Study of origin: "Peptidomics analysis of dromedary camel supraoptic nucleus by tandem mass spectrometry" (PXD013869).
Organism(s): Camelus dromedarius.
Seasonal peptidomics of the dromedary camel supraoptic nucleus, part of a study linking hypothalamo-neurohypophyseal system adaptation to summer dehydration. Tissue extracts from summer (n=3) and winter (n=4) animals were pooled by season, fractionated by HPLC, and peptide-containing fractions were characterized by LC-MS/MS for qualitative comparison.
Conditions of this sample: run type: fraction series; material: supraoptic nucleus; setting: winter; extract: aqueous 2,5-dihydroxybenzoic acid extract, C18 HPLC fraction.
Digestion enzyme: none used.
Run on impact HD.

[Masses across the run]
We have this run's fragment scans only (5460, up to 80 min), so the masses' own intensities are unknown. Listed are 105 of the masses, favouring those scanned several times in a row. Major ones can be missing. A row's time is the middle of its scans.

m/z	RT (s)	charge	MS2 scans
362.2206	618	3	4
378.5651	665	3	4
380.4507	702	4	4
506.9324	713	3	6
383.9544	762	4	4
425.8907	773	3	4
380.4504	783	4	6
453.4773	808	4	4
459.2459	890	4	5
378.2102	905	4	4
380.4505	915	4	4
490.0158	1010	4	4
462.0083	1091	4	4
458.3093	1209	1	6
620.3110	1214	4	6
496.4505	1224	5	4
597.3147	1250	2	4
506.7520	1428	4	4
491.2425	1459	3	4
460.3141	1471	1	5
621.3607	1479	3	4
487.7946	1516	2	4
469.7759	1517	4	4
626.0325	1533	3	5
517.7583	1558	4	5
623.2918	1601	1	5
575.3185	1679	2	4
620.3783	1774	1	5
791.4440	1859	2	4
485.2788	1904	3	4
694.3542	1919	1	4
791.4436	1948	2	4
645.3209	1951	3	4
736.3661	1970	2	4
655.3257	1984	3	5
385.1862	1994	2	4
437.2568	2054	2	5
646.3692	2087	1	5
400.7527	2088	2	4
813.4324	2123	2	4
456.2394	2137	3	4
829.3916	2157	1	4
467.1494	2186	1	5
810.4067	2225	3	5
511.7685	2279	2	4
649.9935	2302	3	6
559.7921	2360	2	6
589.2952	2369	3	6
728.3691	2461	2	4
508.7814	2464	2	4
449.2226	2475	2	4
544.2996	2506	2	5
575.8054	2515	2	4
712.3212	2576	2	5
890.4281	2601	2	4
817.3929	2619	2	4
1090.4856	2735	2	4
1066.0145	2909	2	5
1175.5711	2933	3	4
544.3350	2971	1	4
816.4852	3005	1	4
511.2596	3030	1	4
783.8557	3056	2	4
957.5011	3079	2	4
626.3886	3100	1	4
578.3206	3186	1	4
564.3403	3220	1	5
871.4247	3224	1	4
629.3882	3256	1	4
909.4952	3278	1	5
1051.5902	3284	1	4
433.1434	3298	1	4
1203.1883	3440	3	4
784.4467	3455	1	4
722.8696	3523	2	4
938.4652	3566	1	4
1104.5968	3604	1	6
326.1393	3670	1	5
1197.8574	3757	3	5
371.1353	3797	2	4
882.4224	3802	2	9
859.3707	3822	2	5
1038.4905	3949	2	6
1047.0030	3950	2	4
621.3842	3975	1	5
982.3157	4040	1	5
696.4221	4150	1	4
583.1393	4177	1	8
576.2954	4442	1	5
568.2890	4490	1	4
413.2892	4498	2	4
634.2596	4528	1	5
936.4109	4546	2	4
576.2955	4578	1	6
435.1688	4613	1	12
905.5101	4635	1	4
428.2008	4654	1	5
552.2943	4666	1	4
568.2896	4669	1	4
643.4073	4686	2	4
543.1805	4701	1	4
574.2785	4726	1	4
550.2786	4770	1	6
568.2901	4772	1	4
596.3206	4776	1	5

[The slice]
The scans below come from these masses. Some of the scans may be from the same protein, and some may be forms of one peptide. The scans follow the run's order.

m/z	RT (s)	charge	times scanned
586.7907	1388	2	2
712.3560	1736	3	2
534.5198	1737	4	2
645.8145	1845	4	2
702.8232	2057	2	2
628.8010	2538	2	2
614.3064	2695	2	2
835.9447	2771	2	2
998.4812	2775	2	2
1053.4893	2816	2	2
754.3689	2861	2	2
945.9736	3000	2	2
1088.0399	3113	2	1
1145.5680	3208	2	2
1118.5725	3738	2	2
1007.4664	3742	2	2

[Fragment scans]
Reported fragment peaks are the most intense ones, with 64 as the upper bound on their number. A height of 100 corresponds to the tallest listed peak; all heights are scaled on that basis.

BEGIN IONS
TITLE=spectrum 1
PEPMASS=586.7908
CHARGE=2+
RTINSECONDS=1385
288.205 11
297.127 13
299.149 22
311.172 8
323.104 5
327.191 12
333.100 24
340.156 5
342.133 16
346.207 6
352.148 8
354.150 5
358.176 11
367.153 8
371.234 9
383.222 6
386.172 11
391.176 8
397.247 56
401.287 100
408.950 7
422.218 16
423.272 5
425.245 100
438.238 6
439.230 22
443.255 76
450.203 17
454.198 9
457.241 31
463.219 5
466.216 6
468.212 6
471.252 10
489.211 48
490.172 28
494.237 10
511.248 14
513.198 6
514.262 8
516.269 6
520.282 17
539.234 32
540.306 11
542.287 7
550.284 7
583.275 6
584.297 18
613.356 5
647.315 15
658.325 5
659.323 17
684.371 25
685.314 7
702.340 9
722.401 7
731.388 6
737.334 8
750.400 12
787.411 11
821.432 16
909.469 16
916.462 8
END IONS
Best hit: AANEKAVHADF
Reliability: 0.80
Alternative assignments: anything else, probability 0.20
Peaks accounted for: y3 at 352.148, y4 at 489.211, y6 at 659.323, y7 at 787.411, y8 at 916.462, b4 at 386.172, b5 at 514.262, b7 at 684.371, b8 at 821.432, a4 at 358.176

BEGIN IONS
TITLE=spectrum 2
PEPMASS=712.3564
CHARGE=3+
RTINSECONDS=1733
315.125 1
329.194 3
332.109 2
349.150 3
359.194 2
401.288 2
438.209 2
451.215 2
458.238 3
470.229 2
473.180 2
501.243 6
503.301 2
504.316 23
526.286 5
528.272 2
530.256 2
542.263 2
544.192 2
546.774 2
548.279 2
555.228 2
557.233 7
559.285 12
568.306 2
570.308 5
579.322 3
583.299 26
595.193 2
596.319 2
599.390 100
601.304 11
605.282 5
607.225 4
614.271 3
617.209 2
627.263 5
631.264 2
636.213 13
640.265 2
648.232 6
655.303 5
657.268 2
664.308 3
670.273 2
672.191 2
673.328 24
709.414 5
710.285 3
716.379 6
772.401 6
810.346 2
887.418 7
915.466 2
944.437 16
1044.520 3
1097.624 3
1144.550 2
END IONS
Best hit: IYSHYKQATVGDVNTERPG
Reliability: 0.99
Peaks accounted for: y3 at 329.194, y4 at 458.238, y5 at 559.285, y6 at 673.328, y7 at 772.401, y8 at 887.418, y9 at 944.437, y11 at 1144.550, b4 at 501.243, b5 at 664.308, b9++ at 546.774, b10++ at 596.319, y5-NH3 at 542.263, y6-H2O at 655.303

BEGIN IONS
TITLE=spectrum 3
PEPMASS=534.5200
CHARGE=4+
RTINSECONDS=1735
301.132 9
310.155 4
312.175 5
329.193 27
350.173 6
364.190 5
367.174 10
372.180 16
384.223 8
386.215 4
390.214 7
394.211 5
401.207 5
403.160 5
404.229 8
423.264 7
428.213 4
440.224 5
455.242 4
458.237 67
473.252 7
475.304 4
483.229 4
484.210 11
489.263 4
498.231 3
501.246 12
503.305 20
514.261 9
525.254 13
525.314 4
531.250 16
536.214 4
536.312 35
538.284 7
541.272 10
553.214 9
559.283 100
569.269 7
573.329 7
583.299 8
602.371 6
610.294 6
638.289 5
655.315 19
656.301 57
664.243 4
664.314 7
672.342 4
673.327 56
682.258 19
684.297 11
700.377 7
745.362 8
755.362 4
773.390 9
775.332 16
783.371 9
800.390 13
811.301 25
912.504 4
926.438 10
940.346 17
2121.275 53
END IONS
Same neutral mass as scan 2, in a different charge state and at about the same time. Recurring here: scan 2's b4, b5, y3, y4, y5 and y6.
Best hit: IYSHYKQATVGDVNTERPG
Reliability: 0.90
Peaks accounted for: y3 at 329.193, y4 at 458.237, y5 at 559.283, y6 at 673.327, y13++ at 672.342, b3 at 364.190, b4 at 501.246, b5 at 664.314, y4-H2O at 440.224, y5-H2O at 541.272, y6-H2O at 655.315, y6-NH3 at 656.301, y7-NH3 at 755.362, y9-H2O at 926.438, b4-H2O at 483.229, a4 at 473.252, internal HY at 301.132

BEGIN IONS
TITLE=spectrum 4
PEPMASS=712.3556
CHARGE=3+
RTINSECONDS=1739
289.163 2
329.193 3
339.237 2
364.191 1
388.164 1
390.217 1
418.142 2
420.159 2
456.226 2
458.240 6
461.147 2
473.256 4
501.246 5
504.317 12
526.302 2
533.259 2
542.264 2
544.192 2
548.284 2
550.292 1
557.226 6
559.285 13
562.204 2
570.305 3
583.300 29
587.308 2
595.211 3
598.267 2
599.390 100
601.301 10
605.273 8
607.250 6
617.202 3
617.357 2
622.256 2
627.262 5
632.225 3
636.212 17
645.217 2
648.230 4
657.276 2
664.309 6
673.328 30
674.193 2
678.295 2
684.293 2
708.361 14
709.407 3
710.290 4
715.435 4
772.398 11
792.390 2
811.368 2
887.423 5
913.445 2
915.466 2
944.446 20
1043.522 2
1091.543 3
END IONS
Same precursor as scan 2 and at about the same time. Shared peaks include scan 2's b5, y3, y4, y5, y6, y7, y8 and y9.
Best hit: IYSHYKQATVGDVNTERPG
Reliability: 0.99
Peaks accounted for: y3 at 329.193, y4 at 458.240, y5 at 559.285, y6 at 673.328, y7 at 772.398, y8 at 887.423, y9 at 944.446, y10 at 1043.522, b3 at 364.191, b4 at 501.246, b5 at 664.309, y5-NH3 at 542.264, b10-H2O++ at 587.308, internal YSH at 388.164

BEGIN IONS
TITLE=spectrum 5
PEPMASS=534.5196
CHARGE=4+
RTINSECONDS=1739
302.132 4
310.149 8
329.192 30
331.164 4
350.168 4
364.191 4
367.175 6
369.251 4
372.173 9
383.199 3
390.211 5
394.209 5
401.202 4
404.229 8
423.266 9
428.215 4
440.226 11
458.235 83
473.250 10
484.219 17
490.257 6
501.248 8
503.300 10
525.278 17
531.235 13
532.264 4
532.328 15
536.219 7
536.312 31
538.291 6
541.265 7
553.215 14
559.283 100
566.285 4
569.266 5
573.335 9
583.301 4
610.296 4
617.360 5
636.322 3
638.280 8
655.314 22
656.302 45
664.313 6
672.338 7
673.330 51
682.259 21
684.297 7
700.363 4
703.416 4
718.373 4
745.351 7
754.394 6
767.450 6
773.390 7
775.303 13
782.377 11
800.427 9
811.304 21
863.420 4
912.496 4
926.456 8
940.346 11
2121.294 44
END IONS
The same precursor as scan 3 and at about the same time. Shared peaks include scan 3's b3, b4, b5, y3, y4, y5, y6 and y13++.
Best hit: IYSHYKQATVGDVNTERPG
Reliability: 0.90
Peaks accounted for: y3 at 329.192, y4 at 458.235, y5 at 559.283, y6 at 673.330, y13++ at 672.338, b3 at 364.191, b4 at 501.248, b5 at 664.313, y4-H2O at 440.226, y5-H2O at 541.265, y6-H2O at 655.314, y6-NH3 at 656.302, y7-H2O at 754.394, a4 at 473.250, a5 at 636.322

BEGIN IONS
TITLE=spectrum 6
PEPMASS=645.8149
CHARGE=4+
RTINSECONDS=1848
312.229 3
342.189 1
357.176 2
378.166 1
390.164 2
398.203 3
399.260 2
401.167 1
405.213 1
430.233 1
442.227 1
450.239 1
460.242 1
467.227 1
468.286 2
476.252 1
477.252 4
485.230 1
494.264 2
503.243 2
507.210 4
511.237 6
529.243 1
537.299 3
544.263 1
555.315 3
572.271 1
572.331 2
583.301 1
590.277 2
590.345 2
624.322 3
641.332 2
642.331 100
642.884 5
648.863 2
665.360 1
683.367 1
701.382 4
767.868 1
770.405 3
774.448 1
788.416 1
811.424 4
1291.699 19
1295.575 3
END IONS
Best hit: VVLSSSQSEESDLGEEGKKRESEA
Reliability: 0.60
Alternative assignments: anything else, probability 0.40
Peaks accounted for: y14++ at 767.868, b3 at 312.229, b4 at 399.260, b7 at 701.382, b8 at 788.416, b5-H2O at 468.286, b6-H2O at 555.315, b7-H2O at 683.367, b8-H2O at 770.405

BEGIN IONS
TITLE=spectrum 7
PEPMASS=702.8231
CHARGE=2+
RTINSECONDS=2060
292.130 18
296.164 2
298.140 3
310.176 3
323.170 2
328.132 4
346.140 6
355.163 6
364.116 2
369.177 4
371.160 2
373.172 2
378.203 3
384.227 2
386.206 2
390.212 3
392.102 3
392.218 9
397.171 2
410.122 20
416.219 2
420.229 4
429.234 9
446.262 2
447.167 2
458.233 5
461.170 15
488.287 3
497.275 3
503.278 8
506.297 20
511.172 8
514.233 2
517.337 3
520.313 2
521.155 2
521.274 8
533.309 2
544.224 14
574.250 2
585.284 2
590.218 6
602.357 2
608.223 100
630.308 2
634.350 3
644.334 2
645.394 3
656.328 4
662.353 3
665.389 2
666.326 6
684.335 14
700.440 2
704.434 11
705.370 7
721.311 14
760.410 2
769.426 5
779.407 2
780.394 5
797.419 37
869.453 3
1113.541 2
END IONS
Best hit: YQKTYLPTM(+15.99)DE
Reliability: 0.99
Peaks accounted for: y3 at 410.122, y4 at 511.172, y5 at 608.223, y6 at 721.311, b2 at 292.130, b3 at 420.229, b4 at 521.274, b5 at 684.335, b6 at 797.419, y5-CH4SO at 544.224, y5-H2O at 590.218, b5-H2O at 666.326, b6-H2O at 779.407, b6-NH3 at 780.394, b6-H2O++ at 390.212, a6 at 769.426, internal TM(+15.99)D at 364.116, internal TYL at 378.203, internal PTM(+15.99)D at 461.170, internal KTYL at 506.297

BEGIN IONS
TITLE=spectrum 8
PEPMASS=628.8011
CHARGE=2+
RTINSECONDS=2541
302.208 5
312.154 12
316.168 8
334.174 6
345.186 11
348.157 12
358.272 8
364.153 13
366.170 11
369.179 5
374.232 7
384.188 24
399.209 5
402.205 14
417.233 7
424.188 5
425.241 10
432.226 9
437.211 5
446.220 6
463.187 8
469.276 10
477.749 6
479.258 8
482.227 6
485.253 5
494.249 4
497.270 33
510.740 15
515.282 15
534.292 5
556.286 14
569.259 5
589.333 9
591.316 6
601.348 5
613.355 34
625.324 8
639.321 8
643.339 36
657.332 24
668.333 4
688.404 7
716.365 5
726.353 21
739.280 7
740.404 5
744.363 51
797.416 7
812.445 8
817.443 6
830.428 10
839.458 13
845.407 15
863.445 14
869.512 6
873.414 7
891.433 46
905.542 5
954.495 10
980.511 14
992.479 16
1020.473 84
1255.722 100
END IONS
Best hit: TSRGPGTSFEFA
Reliability: 0.99
Peaks accounted for: y3 at 366.170, b3 at 345.186, b4 at 402.205, b6 at 556.286, b7 at 657.332, b8 at 744.363, b9 at 891.433, b9++ at 446.220, b10 at 1020.473, b10++ at 510.740, y3-H2O at 348.157, b7-H2O at 639.321, b8-H2O at 726.353, b9-H2O at 873.414, b9-H2O++ at 437.211, a8 at 716.365, a10 at 992.479, internal SFE at 364.153, internal FEF at 424.188

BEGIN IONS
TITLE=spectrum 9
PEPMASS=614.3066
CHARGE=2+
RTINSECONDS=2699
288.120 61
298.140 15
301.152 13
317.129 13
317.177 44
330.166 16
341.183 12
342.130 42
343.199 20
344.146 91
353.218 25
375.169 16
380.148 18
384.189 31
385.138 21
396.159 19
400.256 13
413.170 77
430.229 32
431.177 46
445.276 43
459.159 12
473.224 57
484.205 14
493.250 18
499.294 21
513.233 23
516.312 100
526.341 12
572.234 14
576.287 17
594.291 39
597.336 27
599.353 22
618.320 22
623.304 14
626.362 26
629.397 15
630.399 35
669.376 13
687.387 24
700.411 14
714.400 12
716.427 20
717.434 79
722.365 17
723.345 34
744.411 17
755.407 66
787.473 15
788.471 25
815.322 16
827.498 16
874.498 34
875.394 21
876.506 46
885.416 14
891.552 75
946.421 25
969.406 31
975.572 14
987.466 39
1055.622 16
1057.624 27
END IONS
Best hit: PALAAQYEHDL
Reliability: 0.30
Alternative assignments: anything else, probability 0.70
Peaks accounted for: y3 at 384.189, y4 at 513.233, y7 at 875.394, y8 at 946.421, b4 at 353.218

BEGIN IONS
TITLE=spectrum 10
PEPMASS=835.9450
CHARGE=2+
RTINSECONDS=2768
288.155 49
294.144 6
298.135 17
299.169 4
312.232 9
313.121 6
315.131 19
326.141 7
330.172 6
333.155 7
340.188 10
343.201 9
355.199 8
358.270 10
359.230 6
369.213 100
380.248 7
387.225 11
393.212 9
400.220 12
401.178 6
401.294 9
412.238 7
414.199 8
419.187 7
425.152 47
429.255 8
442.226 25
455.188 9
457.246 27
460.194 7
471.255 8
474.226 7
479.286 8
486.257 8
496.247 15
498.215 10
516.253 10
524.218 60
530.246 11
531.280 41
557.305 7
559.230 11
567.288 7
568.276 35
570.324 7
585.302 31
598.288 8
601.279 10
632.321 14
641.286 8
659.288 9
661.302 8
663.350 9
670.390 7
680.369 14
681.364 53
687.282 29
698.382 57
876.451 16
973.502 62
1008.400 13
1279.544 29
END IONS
Best hit: IQTGNALPPFTPESKA
Reliability: 0.90
Peaks accounted for: y5 at 531.280, y6 at 632.321, y8 at 876.451, y9 at 973.502, b3 at 343.201, b4 at 400.220, b6 at 585.302, b7 at 698.382, y3-NH3 at 288.155, b6-H2O at 567.288, b6-NH3 at 568.276, b7-H2O at 680.369, b7-NH3 at 681.364, a6 at 557.305, a7 at 670.390, internal QTGN at 401.178

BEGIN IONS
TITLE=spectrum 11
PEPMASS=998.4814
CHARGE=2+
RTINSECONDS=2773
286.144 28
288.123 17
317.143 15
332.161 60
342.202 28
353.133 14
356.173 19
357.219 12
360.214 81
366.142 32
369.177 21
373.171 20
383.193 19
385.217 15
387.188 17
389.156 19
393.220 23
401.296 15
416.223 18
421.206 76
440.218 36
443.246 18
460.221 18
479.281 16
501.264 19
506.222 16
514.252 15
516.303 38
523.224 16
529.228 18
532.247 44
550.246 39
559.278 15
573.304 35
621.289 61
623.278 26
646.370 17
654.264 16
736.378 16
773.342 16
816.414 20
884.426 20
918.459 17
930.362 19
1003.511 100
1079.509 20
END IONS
Best hit: YSVAEASKNETGGGEGVEVL
Reliability: 0.90
Peaks accounted for: y3 at 360.214, y5 at 516.303, y9 at 816.414, b4 at 421.206, b5 at 550.246, b6 at 621.289, b10 at 1079.509, y3-H2O at 342.202, b3-H2O at 332.161, b5-H2O at 532.247, internal SVAE at 387.188

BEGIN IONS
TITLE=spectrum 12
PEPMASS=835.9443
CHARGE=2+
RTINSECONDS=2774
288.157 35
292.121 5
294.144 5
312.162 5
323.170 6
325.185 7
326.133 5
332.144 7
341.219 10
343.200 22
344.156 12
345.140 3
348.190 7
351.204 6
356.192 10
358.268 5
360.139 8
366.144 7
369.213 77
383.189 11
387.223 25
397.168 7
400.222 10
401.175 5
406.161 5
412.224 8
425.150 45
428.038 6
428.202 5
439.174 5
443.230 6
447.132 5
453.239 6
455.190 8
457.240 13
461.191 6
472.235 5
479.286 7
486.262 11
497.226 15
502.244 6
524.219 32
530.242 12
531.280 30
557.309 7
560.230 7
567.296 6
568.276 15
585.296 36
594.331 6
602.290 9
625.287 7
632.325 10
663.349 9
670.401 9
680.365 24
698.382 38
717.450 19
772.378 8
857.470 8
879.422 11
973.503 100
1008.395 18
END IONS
The same precursor as scan 10 and at about the same time. Recurring here: that scan's b3, b4, b6, b7, y5, y6 and y9.
Best hit: IQTGNALPPFTPESKA
Reliability: 0.90
Peaks accounted for: y5 at 531.280, y6 at 632.325, y9 at 973.503, b3 at 343.200, b4 at 400.222, b6 at 585.296, b7 at 698.382, y3-NH3 at 288.157, b3-H2O at 325.185, b4-NH3 at 383.189, b6-H2O at 567.296, b6-NH3 at 568.276, b7-H2O at 680.365, a6 at 557.309, internal TGNA at 344.156, internal GNAL at 356.192, internal PPFT at 443.230

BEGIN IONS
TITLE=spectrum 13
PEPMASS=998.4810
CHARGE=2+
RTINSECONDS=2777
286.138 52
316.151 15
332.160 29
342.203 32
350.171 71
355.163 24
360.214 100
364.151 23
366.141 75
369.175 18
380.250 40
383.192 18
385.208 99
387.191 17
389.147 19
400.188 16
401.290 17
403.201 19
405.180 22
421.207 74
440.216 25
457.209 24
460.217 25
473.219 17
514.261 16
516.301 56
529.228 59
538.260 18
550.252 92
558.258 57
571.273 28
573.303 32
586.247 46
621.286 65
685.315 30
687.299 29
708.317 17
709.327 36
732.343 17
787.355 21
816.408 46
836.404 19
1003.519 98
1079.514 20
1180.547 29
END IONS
The same precursor as scan 11 and at about the same time. Shared peaks include that scan's b4, b5, b6, y3, y5 and y9.
Best hit: YSVAEASKNETGGGEGVEVL
Reliability: 0.99
Peaks accounted for: y3 at 360.214, y5 at 516.301, y9 at 816.408, b3 at 350.171, b4 at 421.207, b5 at 550.252, b6 at 621.286, b7 at 708.317, b8 at 836.404, b11 at 1180.547, y3-H2O at 342.203, b3-H2O at 332.160, b4-H2O at 403.201, internal EGV at 286.138, internal GVEV at 385.208

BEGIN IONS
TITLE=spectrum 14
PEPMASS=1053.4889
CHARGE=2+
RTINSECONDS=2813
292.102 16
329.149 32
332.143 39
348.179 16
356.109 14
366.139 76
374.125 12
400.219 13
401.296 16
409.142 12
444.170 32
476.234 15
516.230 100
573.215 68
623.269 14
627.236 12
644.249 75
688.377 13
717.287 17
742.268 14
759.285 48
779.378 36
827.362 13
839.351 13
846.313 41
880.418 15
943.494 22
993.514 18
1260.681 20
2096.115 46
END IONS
Best hit: AQEDEADSPGLLTRM(+15.99)QESL
Reliability: 0.99
Peaks accounted for: y3 at 348.179, y4 at 476.234, y5 at 623.269, y6 at 779.378, y7 at 880.418, y8 at 993.514, y11 at 1260.681, b3 at 329.149, b4 at 444.170, b5 at 573.215, b6 at 644.249, b7 at 759.285, b8 at 846.313, b6-NH3 at 627.236

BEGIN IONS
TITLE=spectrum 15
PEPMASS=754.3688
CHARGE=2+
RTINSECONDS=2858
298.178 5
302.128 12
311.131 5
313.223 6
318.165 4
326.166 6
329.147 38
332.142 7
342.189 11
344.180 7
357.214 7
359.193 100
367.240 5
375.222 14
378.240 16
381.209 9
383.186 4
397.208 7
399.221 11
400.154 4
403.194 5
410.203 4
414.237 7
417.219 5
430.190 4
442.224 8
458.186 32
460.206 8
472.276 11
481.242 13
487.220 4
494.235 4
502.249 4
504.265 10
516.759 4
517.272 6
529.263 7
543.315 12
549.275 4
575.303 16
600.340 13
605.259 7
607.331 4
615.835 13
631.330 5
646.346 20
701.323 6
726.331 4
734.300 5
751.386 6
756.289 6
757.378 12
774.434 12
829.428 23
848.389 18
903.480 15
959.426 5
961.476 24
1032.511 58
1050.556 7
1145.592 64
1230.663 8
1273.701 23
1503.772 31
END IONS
Best hit: (+42.01)-SQAEFEKAAEEVK
Reliability: 0.99
Peaks accounted for: y3 at 375.222, y4 at 504.265, y5 at 575.303, y6 at 646.346, y7 at 774.434, y8 at 903.480, y9 at 1050.556, b3 at 329.147, b4 at 458.186, b5 at 605.259, b6 at 734.300, y3-H2O at 357.214, y9-NH3++ at 517.272, b3-H2O at 311.131

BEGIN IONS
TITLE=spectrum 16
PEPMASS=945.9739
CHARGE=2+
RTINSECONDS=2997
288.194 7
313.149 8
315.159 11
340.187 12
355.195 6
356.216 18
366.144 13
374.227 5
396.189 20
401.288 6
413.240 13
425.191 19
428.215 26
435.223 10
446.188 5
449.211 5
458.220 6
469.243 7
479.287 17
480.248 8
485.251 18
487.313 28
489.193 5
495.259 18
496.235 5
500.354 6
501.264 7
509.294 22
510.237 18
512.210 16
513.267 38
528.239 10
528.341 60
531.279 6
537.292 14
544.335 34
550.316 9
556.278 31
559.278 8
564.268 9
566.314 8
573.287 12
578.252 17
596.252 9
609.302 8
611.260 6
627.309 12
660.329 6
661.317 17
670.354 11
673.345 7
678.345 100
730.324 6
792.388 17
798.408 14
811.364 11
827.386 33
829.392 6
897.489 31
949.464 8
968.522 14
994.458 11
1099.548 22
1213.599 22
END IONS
Best hit: IGDAAKNQVAMNPTNTVF
Reliability: 0.90
Peaks accounted for: y4 at 480.248, y6 at 678.345, y7 at 792.388, y9 at 994.458, b5 at 428.215, b7 at 670.354, b8 at 798.408, b9 at 897.489, b10 at 968.522, b11 at 1099.548, b12 at 1213.599, y5-NH3 at 564.268, y6-H2O at 660.329, y6-NH3 at 661.317, internal NPT at 313.149, internal PTNTV at 513.267

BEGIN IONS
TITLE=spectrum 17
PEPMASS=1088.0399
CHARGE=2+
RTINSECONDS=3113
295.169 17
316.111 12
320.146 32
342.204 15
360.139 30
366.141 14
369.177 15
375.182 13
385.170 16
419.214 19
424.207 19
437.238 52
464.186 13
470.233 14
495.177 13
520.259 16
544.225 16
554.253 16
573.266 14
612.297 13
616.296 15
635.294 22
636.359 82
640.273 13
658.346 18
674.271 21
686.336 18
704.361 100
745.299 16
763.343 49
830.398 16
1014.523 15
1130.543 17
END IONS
Best hit: VEDEAETQKVLGLQDTVTAE
Reliability: 0.90
Peaks accounted for: y3 at 320.146, y4 at 419.214, y5 at 520.259, y6 at 635.294, y7 at 763.343, b5 at 544.225, b19++ at 1014.523

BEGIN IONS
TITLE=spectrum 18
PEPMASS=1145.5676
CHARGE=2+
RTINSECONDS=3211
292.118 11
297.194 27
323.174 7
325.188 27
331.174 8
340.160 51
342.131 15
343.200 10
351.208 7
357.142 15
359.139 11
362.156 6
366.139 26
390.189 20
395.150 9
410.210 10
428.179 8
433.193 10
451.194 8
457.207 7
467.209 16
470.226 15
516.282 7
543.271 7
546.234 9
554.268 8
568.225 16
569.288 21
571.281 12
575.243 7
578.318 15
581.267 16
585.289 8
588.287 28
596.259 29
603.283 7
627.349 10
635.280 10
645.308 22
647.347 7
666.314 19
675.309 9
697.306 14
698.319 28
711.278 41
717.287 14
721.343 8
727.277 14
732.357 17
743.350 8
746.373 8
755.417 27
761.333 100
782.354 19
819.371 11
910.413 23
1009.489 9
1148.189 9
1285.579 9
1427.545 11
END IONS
Best hit: ASIQARQPPVSEDTLTYADLD
Reliability: 0.90
Peaks accounted for: y3 at 362.156, y4 at 433.193, y5 at 596.259, y6 at 697.306, b7 at 755.417, b10-NH3++ at 516.282, b14-NH3++ at 732.357

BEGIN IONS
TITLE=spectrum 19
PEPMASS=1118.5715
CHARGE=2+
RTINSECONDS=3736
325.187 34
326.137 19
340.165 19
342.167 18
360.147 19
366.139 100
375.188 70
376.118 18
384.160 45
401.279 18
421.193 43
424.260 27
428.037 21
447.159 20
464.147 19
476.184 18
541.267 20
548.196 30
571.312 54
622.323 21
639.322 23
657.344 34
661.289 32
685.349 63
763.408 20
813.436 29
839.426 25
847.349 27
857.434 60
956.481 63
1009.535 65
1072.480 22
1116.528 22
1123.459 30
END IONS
Best hit: VVEETVAEVAEAPVGANPVQVE
Reliability: 0.90
Peaks accounted for: y3 at 375.188, y5 at 571.312, y6 at 685.349, y10 at 1009.535, b6 at 657.344, b8 at 857.434, b9 at 956.481, b8-H2O at 839.426, internal PVQ at 325.187, internal GANP at 340.165

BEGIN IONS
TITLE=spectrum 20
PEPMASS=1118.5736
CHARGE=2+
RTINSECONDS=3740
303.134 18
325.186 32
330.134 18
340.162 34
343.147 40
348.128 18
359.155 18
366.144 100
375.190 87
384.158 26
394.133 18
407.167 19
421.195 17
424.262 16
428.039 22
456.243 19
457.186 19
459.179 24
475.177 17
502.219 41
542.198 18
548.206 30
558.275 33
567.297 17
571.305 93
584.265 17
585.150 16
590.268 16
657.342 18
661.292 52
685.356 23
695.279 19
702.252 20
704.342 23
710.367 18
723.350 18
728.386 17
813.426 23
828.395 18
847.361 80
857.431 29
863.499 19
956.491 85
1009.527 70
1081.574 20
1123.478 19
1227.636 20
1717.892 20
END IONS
The same precursor as scan 19 and at about the same time. Shared peaks include scan 19's b6, b8, b9, y3, y5, y6 and y10.
Best hit: VVEETVAEVAEAPVGANPVQVE
Reliability: 0.90
Peaks accounted for: y3 at 375.190, y5 at 571.305, y6 at 685.356, y8 at 813.426, y10 at 1009.527, b5 at 558.275, b6 at 657.342, b7 at 728.386, b8 at 857.431, b9 at 956.491, y4-H2O at 456.243, b7-H2O at 710.367, internal PVQ at 325.186, internal GANP at 340.162

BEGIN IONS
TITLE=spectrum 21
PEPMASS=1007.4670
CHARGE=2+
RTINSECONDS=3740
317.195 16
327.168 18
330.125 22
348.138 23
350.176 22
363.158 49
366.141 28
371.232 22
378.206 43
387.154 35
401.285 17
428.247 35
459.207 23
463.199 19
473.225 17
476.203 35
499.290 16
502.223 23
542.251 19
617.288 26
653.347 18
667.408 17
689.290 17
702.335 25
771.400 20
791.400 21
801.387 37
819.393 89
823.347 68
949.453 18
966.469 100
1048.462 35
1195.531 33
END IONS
Best hit: ISGGGFSNVFPQPSYQEEA
Reliability: 0.90
Peaks accounted for: y3 at 348.138, y4 at 476.203, y7 at 823.347, y9 at 1048.462, y10 at 1195.531, b9 at 819.393, b10 at 966.469, y3-H2O at 330.125, b9-H2O at 801.387, b10-NH3 at 949.453, a9 at 791.400, internal QEE at 387.154

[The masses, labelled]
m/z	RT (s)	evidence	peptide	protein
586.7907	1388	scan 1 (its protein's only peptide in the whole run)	AANEKAVHADF (uncertain)	COP9 signalosome complex subunit 9 (A0A5N4E798), if the peptide is right (rests on one peptide)
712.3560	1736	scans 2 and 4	IYSHYKQATVGDVNTERPG	Acyl-CoA-binding protein (A0A5N4E7I5)
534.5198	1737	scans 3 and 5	IYSHYKQATVGDVNTERPG	Acyl-CoA-binding protein (A0A5N4E7I5)
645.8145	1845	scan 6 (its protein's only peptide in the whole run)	VVLSSSQSEESDLGEEGKKRESEA (uncertain)	DCC-interacting protein 13-alpha (A0A5N4CZB9), if the peptide is right (rests on one peptide)
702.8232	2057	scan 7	YQKTYLPTM(+15.99)DE	APOC2
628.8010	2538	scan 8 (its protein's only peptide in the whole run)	TSRGPGTSFEFA	Parkinson disease protein 7 homolog (A0A5N4DDL3) (rests on one peptide)
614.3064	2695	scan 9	PALAAQYEHDL (only a guess)	GTP-binding nuclear protein Ran (A0A5N4CAC6), if the peptide is right
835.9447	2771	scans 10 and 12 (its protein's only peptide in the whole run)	IQTGNALPPFTPESKA	protein-tyrosine-phosphatase (A0A5N4DYP0) (rests on one peptide)
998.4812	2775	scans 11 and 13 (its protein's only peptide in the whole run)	YSVAEASKNETGGGEGVEVL	Phosphatidylinositol transfer protein alpha isoform (A0A5N4D5B8) (rests on one peptide)
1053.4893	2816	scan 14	AQEDEADSPGLLTRM(+15.99)QESL	APOC2
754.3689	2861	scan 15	(+42.01)-SQAEFEKAAEEVK	Acyl-CoA-binding protein (A0A5N4E7I5)
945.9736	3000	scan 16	IGDAAKNQVAMNPTNTVF	Heat shock cognate 71 kDa protein (A0A5N4C878)
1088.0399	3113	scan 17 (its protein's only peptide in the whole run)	VEDEAETQKVLGLQDTVTAE	Paralemmin-1 (A0A5N4C5B4) (rests on one peptide)
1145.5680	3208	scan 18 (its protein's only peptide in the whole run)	ASIQARQPPVSEDTLTYADLD	Tyrosine-protein phosphatase non-receptor type substrate 1 (A0A5N4CU16) (rests on one peptide)
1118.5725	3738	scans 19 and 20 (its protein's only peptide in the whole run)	VVEETVAEVAEAPVGANPVQVE	SPARC (rests on one peptide)
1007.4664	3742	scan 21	ISGGGFSNVFPQPSYQEEA	Tripeptidyl-peptidase 1 (A0A5N4DMU0)

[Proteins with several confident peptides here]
- Scans 2, 3, 4, 5 and 15: 2 peptides of Acyl-CoA-binding protein (Cadr_000006694, A0A5N4E7I5). These scans cover residues 2-14 and 28-46 of its 87 residues.
- Scans 7 and 14: 2 peptides of Apolipoprotein C-II (APOC2, P0DOC1). These scans cover residues 26-44 and 59-69 of its 101 residues.